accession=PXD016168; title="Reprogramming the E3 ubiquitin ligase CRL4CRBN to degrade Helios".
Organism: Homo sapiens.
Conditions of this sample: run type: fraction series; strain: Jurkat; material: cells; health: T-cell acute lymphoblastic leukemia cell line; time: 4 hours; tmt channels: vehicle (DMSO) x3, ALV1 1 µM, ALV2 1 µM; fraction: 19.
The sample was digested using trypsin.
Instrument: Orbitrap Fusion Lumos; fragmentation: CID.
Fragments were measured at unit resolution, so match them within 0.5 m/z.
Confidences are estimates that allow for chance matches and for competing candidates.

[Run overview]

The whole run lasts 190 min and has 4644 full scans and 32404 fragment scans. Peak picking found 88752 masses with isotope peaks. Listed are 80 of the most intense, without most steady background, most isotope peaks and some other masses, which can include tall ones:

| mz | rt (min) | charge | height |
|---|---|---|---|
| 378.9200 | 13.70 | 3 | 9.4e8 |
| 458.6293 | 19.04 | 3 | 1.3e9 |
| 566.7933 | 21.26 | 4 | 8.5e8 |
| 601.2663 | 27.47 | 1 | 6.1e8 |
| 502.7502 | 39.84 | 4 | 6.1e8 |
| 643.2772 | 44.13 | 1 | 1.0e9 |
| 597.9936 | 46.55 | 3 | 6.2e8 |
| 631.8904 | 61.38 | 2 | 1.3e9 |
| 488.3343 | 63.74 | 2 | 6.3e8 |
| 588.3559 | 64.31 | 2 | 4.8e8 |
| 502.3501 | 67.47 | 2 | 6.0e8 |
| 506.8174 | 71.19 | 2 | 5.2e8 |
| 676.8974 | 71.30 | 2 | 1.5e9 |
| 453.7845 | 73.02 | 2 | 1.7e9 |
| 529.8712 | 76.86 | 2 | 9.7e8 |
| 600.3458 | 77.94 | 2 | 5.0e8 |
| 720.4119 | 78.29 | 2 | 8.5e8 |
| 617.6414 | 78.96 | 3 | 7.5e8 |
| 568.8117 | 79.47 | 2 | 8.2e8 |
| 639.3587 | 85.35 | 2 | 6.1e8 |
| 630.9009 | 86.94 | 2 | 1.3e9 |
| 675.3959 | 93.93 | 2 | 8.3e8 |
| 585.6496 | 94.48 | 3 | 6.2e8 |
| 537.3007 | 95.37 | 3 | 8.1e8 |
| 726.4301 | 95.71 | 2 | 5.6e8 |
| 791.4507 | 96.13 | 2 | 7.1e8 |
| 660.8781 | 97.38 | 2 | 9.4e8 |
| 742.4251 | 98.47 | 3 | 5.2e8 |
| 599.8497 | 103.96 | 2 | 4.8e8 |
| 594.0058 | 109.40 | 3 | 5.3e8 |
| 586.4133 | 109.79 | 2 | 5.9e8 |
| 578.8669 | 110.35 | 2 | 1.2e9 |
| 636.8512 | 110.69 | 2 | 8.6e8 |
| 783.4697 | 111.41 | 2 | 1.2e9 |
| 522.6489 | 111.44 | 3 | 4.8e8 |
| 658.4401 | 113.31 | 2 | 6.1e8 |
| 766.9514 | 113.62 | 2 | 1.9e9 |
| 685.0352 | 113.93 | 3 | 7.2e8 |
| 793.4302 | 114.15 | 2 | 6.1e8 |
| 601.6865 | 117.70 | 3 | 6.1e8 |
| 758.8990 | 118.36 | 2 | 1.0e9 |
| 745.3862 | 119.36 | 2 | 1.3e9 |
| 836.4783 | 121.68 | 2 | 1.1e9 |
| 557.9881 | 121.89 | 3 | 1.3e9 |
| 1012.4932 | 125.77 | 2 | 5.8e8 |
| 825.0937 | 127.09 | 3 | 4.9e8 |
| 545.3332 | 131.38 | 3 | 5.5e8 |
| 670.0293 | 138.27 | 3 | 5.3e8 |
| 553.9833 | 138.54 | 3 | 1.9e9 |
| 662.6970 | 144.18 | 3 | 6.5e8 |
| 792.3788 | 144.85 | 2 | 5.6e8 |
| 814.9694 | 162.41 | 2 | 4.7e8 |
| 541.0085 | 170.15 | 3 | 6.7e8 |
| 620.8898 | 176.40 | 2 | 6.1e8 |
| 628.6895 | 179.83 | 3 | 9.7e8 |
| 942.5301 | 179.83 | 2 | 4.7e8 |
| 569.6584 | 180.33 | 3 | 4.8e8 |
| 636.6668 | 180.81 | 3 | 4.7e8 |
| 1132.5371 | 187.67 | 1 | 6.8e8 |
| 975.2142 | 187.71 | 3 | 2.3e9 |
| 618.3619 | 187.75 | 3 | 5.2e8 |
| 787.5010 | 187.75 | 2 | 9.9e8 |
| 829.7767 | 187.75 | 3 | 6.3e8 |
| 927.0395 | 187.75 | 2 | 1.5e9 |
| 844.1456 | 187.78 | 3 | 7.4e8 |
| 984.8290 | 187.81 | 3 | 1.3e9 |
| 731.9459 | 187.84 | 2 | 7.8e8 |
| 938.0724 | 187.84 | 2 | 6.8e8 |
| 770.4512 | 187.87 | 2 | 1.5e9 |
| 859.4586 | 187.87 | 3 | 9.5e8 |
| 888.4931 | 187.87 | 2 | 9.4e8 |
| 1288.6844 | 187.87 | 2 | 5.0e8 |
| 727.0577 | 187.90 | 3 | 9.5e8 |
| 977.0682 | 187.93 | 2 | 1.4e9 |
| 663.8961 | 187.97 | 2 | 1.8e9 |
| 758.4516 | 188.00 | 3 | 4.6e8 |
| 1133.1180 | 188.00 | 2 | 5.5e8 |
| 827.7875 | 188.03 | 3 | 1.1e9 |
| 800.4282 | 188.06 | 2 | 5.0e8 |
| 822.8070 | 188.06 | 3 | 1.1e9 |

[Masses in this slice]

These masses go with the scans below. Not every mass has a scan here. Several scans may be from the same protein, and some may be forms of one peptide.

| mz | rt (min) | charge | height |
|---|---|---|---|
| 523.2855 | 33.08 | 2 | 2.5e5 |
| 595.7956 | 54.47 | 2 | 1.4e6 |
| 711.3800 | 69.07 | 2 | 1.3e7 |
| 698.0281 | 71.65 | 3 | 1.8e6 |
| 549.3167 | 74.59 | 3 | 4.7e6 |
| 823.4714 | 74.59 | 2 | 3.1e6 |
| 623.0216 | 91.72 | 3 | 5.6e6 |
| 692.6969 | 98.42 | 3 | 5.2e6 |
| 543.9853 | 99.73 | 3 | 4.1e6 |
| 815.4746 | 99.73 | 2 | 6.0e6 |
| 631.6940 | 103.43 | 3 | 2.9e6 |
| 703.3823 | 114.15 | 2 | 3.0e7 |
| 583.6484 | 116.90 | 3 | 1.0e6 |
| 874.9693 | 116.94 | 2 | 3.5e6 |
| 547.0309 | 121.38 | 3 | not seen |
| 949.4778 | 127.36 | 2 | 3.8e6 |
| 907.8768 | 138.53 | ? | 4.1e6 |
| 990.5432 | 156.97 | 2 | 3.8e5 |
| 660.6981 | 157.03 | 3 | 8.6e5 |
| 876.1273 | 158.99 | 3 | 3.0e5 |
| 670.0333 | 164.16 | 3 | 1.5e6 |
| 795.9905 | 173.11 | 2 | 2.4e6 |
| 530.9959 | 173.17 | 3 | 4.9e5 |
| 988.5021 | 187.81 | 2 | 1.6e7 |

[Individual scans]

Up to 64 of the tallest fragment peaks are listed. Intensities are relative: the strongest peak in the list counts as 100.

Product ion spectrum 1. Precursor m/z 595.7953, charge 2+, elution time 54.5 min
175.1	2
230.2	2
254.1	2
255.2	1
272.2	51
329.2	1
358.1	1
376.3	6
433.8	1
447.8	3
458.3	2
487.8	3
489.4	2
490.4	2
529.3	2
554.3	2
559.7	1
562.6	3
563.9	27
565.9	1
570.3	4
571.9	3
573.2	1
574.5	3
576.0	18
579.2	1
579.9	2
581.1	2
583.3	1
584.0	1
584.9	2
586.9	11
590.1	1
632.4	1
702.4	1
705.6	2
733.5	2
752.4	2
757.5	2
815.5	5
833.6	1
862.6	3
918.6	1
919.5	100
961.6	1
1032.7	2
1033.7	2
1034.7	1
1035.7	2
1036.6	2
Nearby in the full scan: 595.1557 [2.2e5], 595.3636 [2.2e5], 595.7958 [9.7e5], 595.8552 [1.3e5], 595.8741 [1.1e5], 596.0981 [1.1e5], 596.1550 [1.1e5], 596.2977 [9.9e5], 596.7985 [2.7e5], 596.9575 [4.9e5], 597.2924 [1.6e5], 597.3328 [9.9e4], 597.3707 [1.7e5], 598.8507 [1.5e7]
Explained peaks:
y2	272.2
p-18^2	586.9
y6	862.6
b5	919.5
Likeliest peptide: [TMT6plex]-VEC[Carbamidomethyl]WDPR
Confidence: probable
Alternative assignments: none close
From: Nucleolar protein 10 (NOL10, Q9BSC4)

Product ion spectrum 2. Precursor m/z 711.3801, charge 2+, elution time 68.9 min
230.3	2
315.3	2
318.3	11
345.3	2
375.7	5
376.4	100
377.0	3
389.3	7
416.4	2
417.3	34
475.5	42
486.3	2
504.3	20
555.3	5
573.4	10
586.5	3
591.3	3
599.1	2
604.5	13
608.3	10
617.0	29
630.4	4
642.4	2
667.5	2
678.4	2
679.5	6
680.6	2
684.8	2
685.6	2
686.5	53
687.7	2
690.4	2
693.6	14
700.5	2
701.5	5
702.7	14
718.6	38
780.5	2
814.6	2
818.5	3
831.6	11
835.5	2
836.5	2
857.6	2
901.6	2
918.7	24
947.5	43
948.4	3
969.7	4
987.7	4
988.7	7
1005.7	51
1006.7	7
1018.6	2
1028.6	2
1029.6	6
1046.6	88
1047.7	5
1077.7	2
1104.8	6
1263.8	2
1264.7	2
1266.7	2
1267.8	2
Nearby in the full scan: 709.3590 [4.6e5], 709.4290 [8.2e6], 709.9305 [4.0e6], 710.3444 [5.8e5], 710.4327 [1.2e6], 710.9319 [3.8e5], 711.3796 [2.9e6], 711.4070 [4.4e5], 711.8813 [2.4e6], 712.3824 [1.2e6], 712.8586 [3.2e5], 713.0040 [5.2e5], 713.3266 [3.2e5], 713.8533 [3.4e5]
Explained peaks:
b2	318.3
y1	376.4
a3	389.3
b3	417.3
y2	475.5
b4-18	486.3
b4	504.3
b5-18	573.4
y3-18	586.5
b5	591.3
y3	604.5
y9^2	617.0
b6-18	686.5
y4-18	700.5
y4-17	701.5
p-18^2	702.7
y4	718.6
b7	818.5
y5	831.6
y6	918.7
b8	947.5
b8+i	948.4
y7-18	987.7
y7-17	988.7
y7	1005.7
y7+i	1006.7
b9-18	1028.6
b9-17	1029.6
b9	1046.6
b9+i	1047.7
y8	1104.8
Likeliest peptide: [Acetyl]-M[Oxidation]QVSSLNEVK[TMT6plex]
Confidence: secure
Alternative assignments: none close
From: Nucleolar protein 10 (NOL10, Q9BSC4)

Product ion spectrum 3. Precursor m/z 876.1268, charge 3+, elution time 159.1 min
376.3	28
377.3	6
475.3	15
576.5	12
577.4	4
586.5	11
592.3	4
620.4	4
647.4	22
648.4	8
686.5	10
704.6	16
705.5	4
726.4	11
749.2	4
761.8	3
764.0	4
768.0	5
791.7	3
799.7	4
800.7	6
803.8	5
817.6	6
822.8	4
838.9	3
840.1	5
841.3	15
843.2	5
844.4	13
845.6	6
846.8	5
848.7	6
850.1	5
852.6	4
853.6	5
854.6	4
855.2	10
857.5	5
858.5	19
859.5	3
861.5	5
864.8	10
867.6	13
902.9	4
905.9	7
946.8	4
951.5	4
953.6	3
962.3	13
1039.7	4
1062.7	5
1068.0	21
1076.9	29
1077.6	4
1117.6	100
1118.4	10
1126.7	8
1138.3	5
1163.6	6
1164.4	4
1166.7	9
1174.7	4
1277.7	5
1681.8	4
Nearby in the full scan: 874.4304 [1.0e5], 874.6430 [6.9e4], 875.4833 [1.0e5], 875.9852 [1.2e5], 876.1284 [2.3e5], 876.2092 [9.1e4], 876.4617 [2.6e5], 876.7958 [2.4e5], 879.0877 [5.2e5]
Explained peaks:
y1	376.3
y1+i	377.3
b3 or y2	475.3
y3	576.5
y3+i	577.4
b5	647.4
b5+i	648.4
y4-18	686.5
y4	704.6
y4+i	705.5
b6-18 or y10^2	726.4
y5-18	799.7
y5	817.6
b14^2	841.3
b7	857.5
b16^2	962.3
y17^2 or b18^2	1076.9
y8	1174.7
Likeliest peptide: [TMT6plex]-SGTTAPLGFDEM[Oxidation]EVEIQTVK[TMT6plex]
Confidence: secure
Alternative assignments: none close
From: Midasin (MDN1, Q9NU22)

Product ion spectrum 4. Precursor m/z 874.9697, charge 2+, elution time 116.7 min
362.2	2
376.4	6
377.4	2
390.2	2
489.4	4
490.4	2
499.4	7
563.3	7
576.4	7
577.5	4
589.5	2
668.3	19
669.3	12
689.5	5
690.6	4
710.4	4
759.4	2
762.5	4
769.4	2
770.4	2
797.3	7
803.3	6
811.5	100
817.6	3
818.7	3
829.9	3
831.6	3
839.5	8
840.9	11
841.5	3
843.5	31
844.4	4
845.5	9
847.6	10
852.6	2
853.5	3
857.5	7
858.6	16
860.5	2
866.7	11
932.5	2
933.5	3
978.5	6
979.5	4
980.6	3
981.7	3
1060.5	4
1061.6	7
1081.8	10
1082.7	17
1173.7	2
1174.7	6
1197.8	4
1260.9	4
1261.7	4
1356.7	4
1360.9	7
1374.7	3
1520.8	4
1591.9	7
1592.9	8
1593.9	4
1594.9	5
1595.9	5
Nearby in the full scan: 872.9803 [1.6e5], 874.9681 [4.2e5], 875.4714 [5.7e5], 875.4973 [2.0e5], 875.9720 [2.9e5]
Explained peaks:
a1	362.2
y1	376.4
y1+i	377.4
b1	390.2
y2	489.4
y3	576.4
y3+i	577.5
b3	668.3
y4	689.5
b4	769.4
y5	817.6
b5	932.5
b6	1060.5
y7	1081.8
b7	1173.7
b9-17	1356.7
Likeliest peptide: [TMT6plex]-C[Carbamidomethyl]YDTYQLSLK[TMT6plex]
Confidence: secure
Alternative assignments: none close
From: Nucleolar protein 10 (NOL10, Q9BSC4)

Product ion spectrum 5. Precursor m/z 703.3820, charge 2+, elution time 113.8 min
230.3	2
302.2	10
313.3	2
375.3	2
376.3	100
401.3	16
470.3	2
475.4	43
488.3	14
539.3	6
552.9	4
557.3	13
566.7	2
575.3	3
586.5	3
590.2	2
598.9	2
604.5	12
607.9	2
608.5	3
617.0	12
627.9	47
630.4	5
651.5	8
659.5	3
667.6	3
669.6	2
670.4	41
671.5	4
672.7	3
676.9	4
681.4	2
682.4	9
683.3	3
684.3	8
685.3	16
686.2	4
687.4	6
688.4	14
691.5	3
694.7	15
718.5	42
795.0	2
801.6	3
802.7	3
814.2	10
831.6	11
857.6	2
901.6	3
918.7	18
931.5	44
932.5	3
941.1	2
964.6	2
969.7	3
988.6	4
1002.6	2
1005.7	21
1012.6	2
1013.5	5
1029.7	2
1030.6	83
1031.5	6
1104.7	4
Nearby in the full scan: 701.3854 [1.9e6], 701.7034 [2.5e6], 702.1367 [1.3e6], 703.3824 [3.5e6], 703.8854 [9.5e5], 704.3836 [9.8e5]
Relative to scan 2, the neutral mass is about 16.00 Da lighter. Recurring here: scan 2's y2, y3, y4, y5, y6, y7, y8 and y9^2. Shifted by that mass: scan 2's b2 to 302.2, b3 to 401.3, b4 to 488.3, b5 to 575.3, b8 to 931.5.
Explained peaks:
b2	302.2
y1	376.3
b3	401.3
b4-18	470.3
y2	475.4
b4	488.3
y8^2	552.9
b5-18	557.3
b5	575.3
y3-18	586.5
y3	604.5
y9^2	617.0
b6-18	670.4
b6	688.4
p-18^2	694.7
y4	718.5
y5	831.6
y6-17	901.6
y6	918.7
b8	931.5
b8+i	932.5
y7-17	988.6
y7	1005.7
b9-18	1012.6
b9-17	1013.5
b9	1030.6
b9+i	1031.5
y8	1104.7
Likeliest peptide: [Acetyl]-MQVSSLNEVK[TMT6plex]
Confidence: secure
Alternative assignments: none close
From: Nucleolar protein 10 (NOL10, Q9BSC4)

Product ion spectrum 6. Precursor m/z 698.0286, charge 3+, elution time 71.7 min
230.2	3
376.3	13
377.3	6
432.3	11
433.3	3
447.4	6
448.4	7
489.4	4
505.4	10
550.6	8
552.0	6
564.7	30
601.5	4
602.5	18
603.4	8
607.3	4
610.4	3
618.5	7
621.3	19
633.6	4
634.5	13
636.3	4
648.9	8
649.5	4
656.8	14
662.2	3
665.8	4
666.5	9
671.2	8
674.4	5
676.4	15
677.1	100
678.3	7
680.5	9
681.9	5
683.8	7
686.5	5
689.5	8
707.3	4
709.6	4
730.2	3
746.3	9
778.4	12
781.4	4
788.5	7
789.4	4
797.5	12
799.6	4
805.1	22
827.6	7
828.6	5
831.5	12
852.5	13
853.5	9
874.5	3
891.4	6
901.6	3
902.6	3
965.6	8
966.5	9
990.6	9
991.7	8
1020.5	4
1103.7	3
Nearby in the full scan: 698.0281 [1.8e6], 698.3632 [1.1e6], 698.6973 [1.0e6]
Explained peaks:
y4	432.3
y4+i	433.3
b3	489.4
y10^2	552.0
b8^2	564.7
b4	602.5
b4+i	603.4
b9^2	621.3
y11^2	633.6
y6	634.5
b10^2	656.8
b11^2	730.2
y13^2	746.3
y7	781.4
a6	799.6
b6	827.6
y8	852.5
y8+i	853.5
y9	965.6
b7	990.6
Likeliest peptide: [TMT6plex]-TSAIPQYHLAM[Oxidation]SDGSIR
Confidence: secure
Alternative assignments: none close
From: Zinc finger MYM-type protein 4 (ZMYM4, Q5VZL5)

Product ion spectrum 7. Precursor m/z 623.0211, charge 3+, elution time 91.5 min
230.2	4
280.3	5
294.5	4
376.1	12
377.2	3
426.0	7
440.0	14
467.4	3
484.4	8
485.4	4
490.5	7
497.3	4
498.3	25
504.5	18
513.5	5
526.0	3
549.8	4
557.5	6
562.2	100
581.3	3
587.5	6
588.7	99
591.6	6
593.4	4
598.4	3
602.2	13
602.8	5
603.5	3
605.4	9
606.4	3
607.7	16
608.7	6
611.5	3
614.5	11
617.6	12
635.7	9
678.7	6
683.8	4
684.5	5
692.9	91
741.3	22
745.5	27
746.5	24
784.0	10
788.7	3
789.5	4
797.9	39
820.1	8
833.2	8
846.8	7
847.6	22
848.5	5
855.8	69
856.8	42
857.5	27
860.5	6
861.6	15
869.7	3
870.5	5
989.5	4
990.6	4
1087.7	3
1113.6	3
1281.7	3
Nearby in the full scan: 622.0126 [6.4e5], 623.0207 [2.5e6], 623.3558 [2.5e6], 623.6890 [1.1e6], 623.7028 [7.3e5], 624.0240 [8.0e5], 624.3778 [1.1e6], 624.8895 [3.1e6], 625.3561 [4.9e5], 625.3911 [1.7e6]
Explained peaks:
b2^2	376.1
b3^2	440.0
y4-17	467.4
y4	484.4
b4^2	504.5
b5^2	562.2
b1	587.5
y5	598.4
b6^2	635.7
b7^2	692.9
b8^2	741.3
y6	745.5
b3-17	861.6
b4-17	990.6
Likeliest peptide: [TMT6plex]-K[TMT6plex]YQEDFNPLVR
Confidence: secure
Alternative assignments: none close
From: Queuine tRNA-ribosyltransferase accessory subunit 2 (QTRT2, Q9H974)

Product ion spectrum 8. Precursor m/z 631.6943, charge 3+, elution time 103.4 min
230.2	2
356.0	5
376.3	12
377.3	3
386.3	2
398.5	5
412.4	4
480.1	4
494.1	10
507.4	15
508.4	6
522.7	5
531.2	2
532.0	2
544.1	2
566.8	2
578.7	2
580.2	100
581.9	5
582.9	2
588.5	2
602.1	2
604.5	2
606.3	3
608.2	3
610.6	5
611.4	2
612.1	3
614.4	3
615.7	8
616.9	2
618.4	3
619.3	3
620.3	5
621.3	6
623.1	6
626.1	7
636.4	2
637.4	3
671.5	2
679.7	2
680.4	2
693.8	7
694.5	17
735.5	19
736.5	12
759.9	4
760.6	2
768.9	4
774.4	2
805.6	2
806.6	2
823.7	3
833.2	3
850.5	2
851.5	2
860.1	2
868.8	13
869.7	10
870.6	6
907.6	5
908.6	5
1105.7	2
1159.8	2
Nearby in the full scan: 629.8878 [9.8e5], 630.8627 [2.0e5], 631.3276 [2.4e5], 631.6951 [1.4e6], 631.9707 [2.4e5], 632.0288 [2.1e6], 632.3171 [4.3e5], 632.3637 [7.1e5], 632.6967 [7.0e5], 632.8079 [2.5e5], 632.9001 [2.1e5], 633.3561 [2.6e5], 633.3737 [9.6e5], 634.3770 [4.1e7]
Explained peaks:
y1	376.3
y1+i	377.3
b6^2	494.1
y2	507.4
y2+i	508.4
b8^2	580.2
y3-18	618.4
y3	636.4
y4	735.5
y4+i	736.5
b5-17	806.6
b5	823.7
y5	850.5
y6	907.6
Likeliest peptide: [TMT6plex]-RPLNIYGDVEMK[TMT6plex]
Confidence: secure
Alternative assignments: none close
From: Bromodomain-containing protein 1 (BRD1, O95696)

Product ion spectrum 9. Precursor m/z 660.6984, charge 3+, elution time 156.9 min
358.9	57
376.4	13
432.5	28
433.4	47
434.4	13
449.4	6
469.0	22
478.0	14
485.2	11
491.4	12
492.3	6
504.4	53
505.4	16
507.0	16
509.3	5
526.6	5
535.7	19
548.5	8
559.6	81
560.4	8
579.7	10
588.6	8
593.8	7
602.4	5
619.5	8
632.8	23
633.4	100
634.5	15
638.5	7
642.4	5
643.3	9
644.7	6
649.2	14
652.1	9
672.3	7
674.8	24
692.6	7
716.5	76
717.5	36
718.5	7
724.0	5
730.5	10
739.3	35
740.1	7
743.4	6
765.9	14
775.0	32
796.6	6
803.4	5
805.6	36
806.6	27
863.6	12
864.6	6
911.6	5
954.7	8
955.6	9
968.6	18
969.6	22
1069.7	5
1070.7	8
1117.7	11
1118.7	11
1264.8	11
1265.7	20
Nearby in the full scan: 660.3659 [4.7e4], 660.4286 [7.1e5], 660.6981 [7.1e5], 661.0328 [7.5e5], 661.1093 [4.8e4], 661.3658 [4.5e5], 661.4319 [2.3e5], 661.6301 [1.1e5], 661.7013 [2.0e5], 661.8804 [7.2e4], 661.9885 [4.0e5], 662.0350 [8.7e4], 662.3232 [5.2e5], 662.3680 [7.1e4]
Explained peaks:
y4^2	358.9
y1	376.4
y5^2	432.5
b6^2	449.4
b7-18^2	469.0
b7^2	478.0
y2	491.4
b8^2	559.6
y3-17	602.4
y3	619.5
b9^2	632.8
y9^2	649.2
b10-18^2	672.3
y4	716.5
y4+i	717.5
b5	796.6
y5	863.6
y5+i	864.6
b7	954.7
b8	1117.7
b9	1264.8
Likeliest peptide: [TMT6plex]-NPEILTGYFPQDK[TMT6plex]
Confidence: secure
Alternative assignments: none close
From: Rotatin (RTTN, Q86VV8)

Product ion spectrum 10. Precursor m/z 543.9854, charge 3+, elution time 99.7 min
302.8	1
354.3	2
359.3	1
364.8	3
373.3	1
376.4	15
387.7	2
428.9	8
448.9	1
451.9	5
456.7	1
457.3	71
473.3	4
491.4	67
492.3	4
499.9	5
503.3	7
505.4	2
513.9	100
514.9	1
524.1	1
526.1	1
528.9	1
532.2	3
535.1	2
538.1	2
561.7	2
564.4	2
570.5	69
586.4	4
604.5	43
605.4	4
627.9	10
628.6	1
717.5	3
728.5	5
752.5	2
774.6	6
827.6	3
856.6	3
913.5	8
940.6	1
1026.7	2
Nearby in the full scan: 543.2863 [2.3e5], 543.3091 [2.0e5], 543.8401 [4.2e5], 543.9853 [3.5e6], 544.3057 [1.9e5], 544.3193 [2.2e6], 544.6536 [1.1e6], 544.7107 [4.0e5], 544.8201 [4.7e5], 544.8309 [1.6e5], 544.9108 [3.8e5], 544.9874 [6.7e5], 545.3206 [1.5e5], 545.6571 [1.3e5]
Explained peaks:
b5^2	364.8
y1	376.4
b6^2	428.9
y6^2	451.9
b7^2	457.3
y2-18	473.3
y2	491.4
y2+i	492.3
b3	503.3
b8^2	513.9
p-18^3	538.1
b9^2	570.5
y3-18	586.4
y3	604.5
y3+i	605.4
b10^2	627.9
y4	717.5
b5	728.5
y5	774.6
b6	856.6
b7	913.5
b8	1026.7
Likeliest peptide: [TMT6plex]-AMAPQQGLLDK[TMT6plex]
Confidence: secure
Alternative assignments: none close
From: Zinc finger MYM-type protein 4 (ZMYM4, Q5VZL5)

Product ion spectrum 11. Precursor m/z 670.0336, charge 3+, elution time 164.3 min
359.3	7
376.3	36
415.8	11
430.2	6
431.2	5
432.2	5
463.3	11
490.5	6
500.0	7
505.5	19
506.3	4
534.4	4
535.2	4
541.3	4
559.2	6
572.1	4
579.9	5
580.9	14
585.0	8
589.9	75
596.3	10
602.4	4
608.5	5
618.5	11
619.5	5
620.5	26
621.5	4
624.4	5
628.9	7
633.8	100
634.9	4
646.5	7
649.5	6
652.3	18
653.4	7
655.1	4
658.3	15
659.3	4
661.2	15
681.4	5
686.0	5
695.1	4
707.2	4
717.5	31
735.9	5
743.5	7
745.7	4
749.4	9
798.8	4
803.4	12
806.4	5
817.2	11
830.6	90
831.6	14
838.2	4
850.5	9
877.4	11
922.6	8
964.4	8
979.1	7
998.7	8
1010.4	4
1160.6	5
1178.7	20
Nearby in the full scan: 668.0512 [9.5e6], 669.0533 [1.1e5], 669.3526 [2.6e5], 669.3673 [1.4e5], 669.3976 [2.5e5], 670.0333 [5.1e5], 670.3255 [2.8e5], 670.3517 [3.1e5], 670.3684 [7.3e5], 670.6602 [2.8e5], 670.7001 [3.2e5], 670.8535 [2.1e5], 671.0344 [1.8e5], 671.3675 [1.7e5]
Explained peaks:
y1	376.3
b5^2	415.8
b2	490.5
b7^2	500.0
y2	505.5
y7^2	541.3
b8^2	579.9
y8-18^2	580.9
y8^2	589.9
y3-18	602.4
b3	618.5
b3+i	619.5
y3	620.5
y9^2	646.5
b10^2	695.1
b4	717.5
b11-18^2	743.5
y4	749.4
b12^2	817.2
b5	830.6
b5+i	831.6
y5	850.5
b7	998.7
y8-18	1160.6
y8	1178.7
Likeliest peptide: [TMT6plex]-FLQVLPAC[Carbamidomethyl]TEDEK[TMT6plex]
Confidence: secure
Alternative assignments: none close
From: Rotatin (RTTN, Q86VV8)

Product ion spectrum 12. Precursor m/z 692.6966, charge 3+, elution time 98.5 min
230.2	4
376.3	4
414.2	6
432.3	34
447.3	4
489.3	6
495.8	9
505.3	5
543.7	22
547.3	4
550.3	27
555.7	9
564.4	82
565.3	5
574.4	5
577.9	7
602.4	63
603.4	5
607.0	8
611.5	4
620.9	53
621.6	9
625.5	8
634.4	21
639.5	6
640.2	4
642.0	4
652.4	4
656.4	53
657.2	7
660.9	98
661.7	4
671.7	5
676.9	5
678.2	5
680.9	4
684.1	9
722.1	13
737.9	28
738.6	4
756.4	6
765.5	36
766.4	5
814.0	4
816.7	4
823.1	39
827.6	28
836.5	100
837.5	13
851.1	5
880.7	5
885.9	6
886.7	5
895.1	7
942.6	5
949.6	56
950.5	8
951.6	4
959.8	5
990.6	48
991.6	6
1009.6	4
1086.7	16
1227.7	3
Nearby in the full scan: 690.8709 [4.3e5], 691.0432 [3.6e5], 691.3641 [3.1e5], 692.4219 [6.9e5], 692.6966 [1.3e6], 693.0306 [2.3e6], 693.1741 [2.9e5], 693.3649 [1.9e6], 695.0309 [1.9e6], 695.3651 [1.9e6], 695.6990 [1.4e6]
Compared with scan 6, this peptide measures about 16.00 Da lighter. Recurring here: that scan's b4, b6, b7, b8^2, b9^2, b10^2, y4 and y6. Moved by the same mass, divided by the ion's charge: that scan's b11^2 to 722.1, y7 to 765.5, y8 to 836.5, y9 to 949.6, y10^2 to 543.7.
Explained peaks:
y4	432.3
b3	489.3
b7^2	495.8
y10^2	543.7
y5	547.3
b8-18^2	555.7
b8^2	564.4
b4	602.4
b4+i	603.4
b9^2	620.9
y11^2	625.5
y6	634.4
b10^2	656.4
b11^2	722.1
y13^2	737.9
y7	765.5
y7+i	766.4
b13-18^2	814.0
b13^2	823.1
b6	827.6
y8	836.5
y8+i	837.5
b15^2	895.1
b16-18^2	942.6
y9	949.6
y9+i	950.5
b7	990.6
b7+i	991.6
y10	1086.7
Likeliest peptide: [TMT6plex]-TSAIPQYHLAMSDGSIR
Confidence: secure
Alternative assignments: none close
From: Zinc finger MYM-type protein 4 (ZMYM4, Q5VZL5)

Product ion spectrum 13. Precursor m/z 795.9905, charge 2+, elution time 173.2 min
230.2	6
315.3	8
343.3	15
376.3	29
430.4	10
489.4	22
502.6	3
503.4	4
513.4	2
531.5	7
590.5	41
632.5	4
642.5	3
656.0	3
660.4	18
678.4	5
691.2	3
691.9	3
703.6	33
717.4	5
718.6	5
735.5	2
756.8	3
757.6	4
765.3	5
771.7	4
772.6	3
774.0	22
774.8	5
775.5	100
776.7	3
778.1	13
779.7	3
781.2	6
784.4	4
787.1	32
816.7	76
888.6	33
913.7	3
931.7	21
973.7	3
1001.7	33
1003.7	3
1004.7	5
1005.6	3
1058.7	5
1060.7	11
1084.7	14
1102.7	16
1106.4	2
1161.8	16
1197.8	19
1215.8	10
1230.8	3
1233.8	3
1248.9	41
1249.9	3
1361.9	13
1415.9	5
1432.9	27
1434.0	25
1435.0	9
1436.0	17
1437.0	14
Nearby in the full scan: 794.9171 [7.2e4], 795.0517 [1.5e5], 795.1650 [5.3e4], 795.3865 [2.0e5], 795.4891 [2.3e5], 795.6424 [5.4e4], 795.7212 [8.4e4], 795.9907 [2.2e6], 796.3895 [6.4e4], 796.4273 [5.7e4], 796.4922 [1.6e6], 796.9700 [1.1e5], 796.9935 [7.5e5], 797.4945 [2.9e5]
Explained peaks:
a1	315.3
b1	343.3
y1	376.3
b2	430.4
y2	489.4
a3	503.4
b3-18	513.4
b3	531.5
y3	590.5
a4	632.5
b4-18	642.5
b4	660.4
y4	703.6
b5-18	757.6
b5	775.5
p-18^2	787.1
y5	816.7
b6	888.6
y6-18	913.7
y6	931.7
a7	973.7
b7	1001.7
y7	1060.7
b8-18	1084.7
b8	1102.7
y8	1161.8
b9-18	1197.8
b9	1215.8
y9-18	1230.8
y9	1248.9
y9+i	1249.9
Likeliest peptide: [TMT6plex]-LSTEDILTLK[TMT6plex]
Confidence: secure
Alternative assignments: none close
From: Rotatin (RTTN, Q86VV8)

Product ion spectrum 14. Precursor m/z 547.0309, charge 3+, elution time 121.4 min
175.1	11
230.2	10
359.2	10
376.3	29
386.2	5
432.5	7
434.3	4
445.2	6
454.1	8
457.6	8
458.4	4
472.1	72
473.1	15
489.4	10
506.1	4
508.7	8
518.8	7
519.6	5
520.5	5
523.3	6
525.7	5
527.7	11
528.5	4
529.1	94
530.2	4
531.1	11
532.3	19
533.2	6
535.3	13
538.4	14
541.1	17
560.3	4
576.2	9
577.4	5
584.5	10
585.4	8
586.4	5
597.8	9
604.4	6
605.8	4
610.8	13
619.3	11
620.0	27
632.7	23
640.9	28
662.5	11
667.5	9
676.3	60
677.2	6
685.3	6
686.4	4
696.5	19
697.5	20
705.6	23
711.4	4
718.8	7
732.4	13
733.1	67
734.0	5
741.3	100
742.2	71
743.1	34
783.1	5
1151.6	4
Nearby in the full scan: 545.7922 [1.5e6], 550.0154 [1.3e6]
Explained peaks:
y1-17	359.2
y1	376.3
b1	386.2
b4^2	472.1
y2	489.4
y5^2	527.7
p-18^3	541.1
y3	560.3
b6^2	576.2
b7^2	632.7
y4	697.5
Likeliest peptide: [TMT6plex]-RAQK[TMT6plex]HALK[TMT6plex]
Confidence: probable
Alternative assignments: none close
From: Rotatin (RTTN, Q86VV8)

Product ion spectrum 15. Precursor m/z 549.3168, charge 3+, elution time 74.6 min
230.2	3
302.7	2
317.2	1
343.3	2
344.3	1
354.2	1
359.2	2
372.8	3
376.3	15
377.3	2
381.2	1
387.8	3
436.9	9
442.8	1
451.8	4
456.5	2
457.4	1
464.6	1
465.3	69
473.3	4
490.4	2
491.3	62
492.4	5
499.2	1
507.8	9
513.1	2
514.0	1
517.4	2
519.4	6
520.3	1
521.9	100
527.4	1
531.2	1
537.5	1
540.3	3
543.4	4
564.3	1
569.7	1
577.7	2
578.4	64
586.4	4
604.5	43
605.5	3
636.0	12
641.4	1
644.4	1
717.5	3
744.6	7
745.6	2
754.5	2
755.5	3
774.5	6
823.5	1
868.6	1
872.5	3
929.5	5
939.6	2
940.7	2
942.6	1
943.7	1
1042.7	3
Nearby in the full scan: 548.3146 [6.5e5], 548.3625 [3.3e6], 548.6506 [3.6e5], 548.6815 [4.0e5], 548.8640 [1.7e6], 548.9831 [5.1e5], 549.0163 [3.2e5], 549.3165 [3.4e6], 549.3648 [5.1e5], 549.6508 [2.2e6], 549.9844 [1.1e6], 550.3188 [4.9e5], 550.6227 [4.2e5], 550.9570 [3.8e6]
Relative to scan 10, the neutral mass is about 15.99 Da heavier. Shared peaks include that scan's y1, y2, y3, y4, y5 and y6^2. Moved by the same mass, divided by the ion's charge: that scan's b3 to 519.4, b5 to 744.6, b5^2 to 372.8, b6 to 872.5, b6^2 to 436.9.
Explained peaks:
b5^2	372.8
y1	376.3
y1+i	377.3
y5^2	387.8
b6^2	436.9
y6^2	451.8
b7^2	465.3
y2-18	473.3
y2	491.3
y2+i	492.4
b3	519.4
b3+i	520.3
b8^2	521.9
p-18^3	543.4
b9^2	578.4
y3-18	586.4
y3	604.5
y3+i	605.5
b10^2	636.0
y4	717.5
b5	744.6
b5+i	745.6
y5	774.5
b6	872.5
b7	929.5
b8	1042.7
Likeliest peptide: [TMT6plex]-AM[Oxidation]APQQGLLDK[TMT6plex]
Confidence: secure
Alternative assignments: none close
From: Zinc finger MYM-type protein 4 (ZMYM4, Q5VZL5)

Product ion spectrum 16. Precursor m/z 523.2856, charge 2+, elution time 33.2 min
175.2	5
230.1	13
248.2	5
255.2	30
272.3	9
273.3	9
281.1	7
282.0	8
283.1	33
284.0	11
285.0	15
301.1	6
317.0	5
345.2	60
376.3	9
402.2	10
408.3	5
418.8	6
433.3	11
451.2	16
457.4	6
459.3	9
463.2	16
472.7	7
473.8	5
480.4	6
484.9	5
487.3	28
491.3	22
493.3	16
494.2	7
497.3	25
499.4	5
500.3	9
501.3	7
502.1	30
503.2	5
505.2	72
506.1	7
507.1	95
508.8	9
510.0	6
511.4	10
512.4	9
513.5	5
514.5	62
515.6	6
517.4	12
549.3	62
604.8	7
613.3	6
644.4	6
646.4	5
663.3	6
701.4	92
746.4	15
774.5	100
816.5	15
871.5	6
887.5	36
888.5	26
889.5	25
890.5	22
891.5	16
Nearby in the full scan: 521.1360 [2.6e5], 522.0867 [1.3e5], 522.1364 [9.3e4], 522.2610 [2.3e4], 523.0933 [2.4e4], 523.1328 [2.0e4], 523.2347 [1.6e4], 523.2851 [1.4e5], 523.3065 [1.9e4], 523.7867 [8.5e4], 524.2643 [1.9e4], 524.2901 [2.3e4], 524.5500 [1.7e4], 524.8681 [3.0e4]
Explained peaks:
y1	175.2
y2-17	255.2
y2	272.3
b1	345.2
b2	402.2
y4-17	480.4
y4	497.3
p-18^2	514.5
b3	549.3
y5	644.4
b4	646.4
y6	701.4
a5	746.4
b5	774.5
b6	871.5
Likeliest peptide: [TMT6plex]-DGFPQPR
Confidence: secure
Alternative assignments: none close
From: Zinc finger MYM-type protein 4 (ZMYM4, Q5VZL5)

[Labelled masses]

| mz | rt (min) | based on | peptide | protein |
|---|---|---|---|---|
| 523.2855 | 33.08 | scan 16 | [TMT6plex]-DGFPQPR | ZMYM4 |
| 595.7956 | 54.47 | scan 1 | [TMT6plex]-VEC[Carbamidomethyl]WDPR | NOL10 |
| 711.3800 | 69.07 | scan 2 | [Acetyl]-M[Oxidation]QVSSLNEVK[TMT6plex] | NOL10 |
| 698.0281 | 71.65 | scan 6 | [TMT6plex]-TSAIPQYHLAM[Oxidation]SDGSIR | ZMYM4 |
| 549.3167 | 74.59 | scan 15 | [TMT6plex]-AM[Oxidation]APQQGLLDK[TMT6plex] | ZMYM4 |
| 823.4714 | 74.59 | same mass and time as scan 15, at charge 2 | [TMT6plex]-AM[Oxidation]APQQGLLDK[TMT6plex] | ZMYM4 |
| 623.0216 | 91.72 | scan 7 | [TMT6plex]-K[TMT6plex]YQEDFNPLVR | QTRT2 |
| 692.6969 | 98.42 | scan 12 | [TMT6plex]-TSAIPQYHLAMSDGSIR | ZMYM4 |
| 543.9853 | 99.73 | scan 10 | [TMT6plex]-AMAPQQGLLDK[TMT6plex] | ZMYM4 |
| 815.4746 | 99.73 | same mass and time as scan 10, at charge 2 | [TMT6plex]-AMAPQQGLLDK[TMT6plex] | ZMYM4 |
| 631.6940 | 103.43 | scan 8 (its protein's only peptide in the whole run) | [TMT6plex]-RPLNIYGDVEMK[TMT6plex] | BRD1 (rests on one peptide) |
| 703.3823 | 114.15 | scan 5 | [Acetyl]-MQVSSLNEVK[TMT6plex] | NOL10 |
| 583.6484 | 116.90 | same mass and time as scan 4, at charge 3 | [TMT6plex]-C[Carbamidomethyl]YDTYQLSLK[TMT6plex] | NOL10 |
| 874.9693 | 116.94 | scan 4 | [TMT6plex]-C[Carbamidomethyl]YDTYQLSLK[TMT6plex] | NOL10 |
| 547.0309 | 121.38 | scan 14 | [TMT6plex]-RAQK[TMT6plex]HALK[TMT6plex] | RTTN |
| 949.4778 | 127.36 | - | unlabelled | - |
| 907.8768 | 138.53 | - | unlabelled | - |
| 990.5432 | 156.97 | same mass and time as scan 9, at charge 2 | [TMT6plex]-NPEILTGYFPQDK[TMT6plex] | RTTN |
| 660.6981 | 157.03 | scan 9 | [TMT6plex]-NPEILTGYFPQDK[TMT6plex] | RTTN |
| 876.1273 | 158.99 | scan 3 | [TMT6plex]-SGTTAPLGFDEM[Oxidation]EVEIQTVK[TMT6plex] | MDN1 |
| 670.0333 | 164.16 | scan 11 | [TMT6plex]-FLQVLPAC[Carbamidomethyl]TEDEK[TMT6plex] | RTTN |
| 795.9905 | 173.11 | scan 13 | [TMT6plex]-LSTEDILTLK[TMT6plex] | RTTN |
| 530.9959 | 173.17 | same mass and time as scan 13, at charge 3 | [TMT6plex]-LSTEDILTLK[TMT6plex] | RTTN |
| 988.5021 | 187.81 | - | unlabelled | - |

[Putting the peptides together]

- Scans 1, 2, 4 and 5: 3 peptides of Nucleolar protein 10 (NOL10, Q9BSC4). These scans cover residues 1-10, 79-88 and 200-206 of its 688 residues.
- Scans 6, 10, 12, 15 and 16: 3 peptides of Zinc finger MYM-type protein 4 (ZMYM4, Q5VZL5). These scans cover residues 261-271, 584-600 and 1168-1174 of its 1548 residues.
- Scans 9, 11, 13 and 14: 4 peptides of Rotatin (RTTN, Q86VV8). These scans cover residues 137-149, 1055-1064, 1129-1141 and 1875-1882 of its 2226 residues.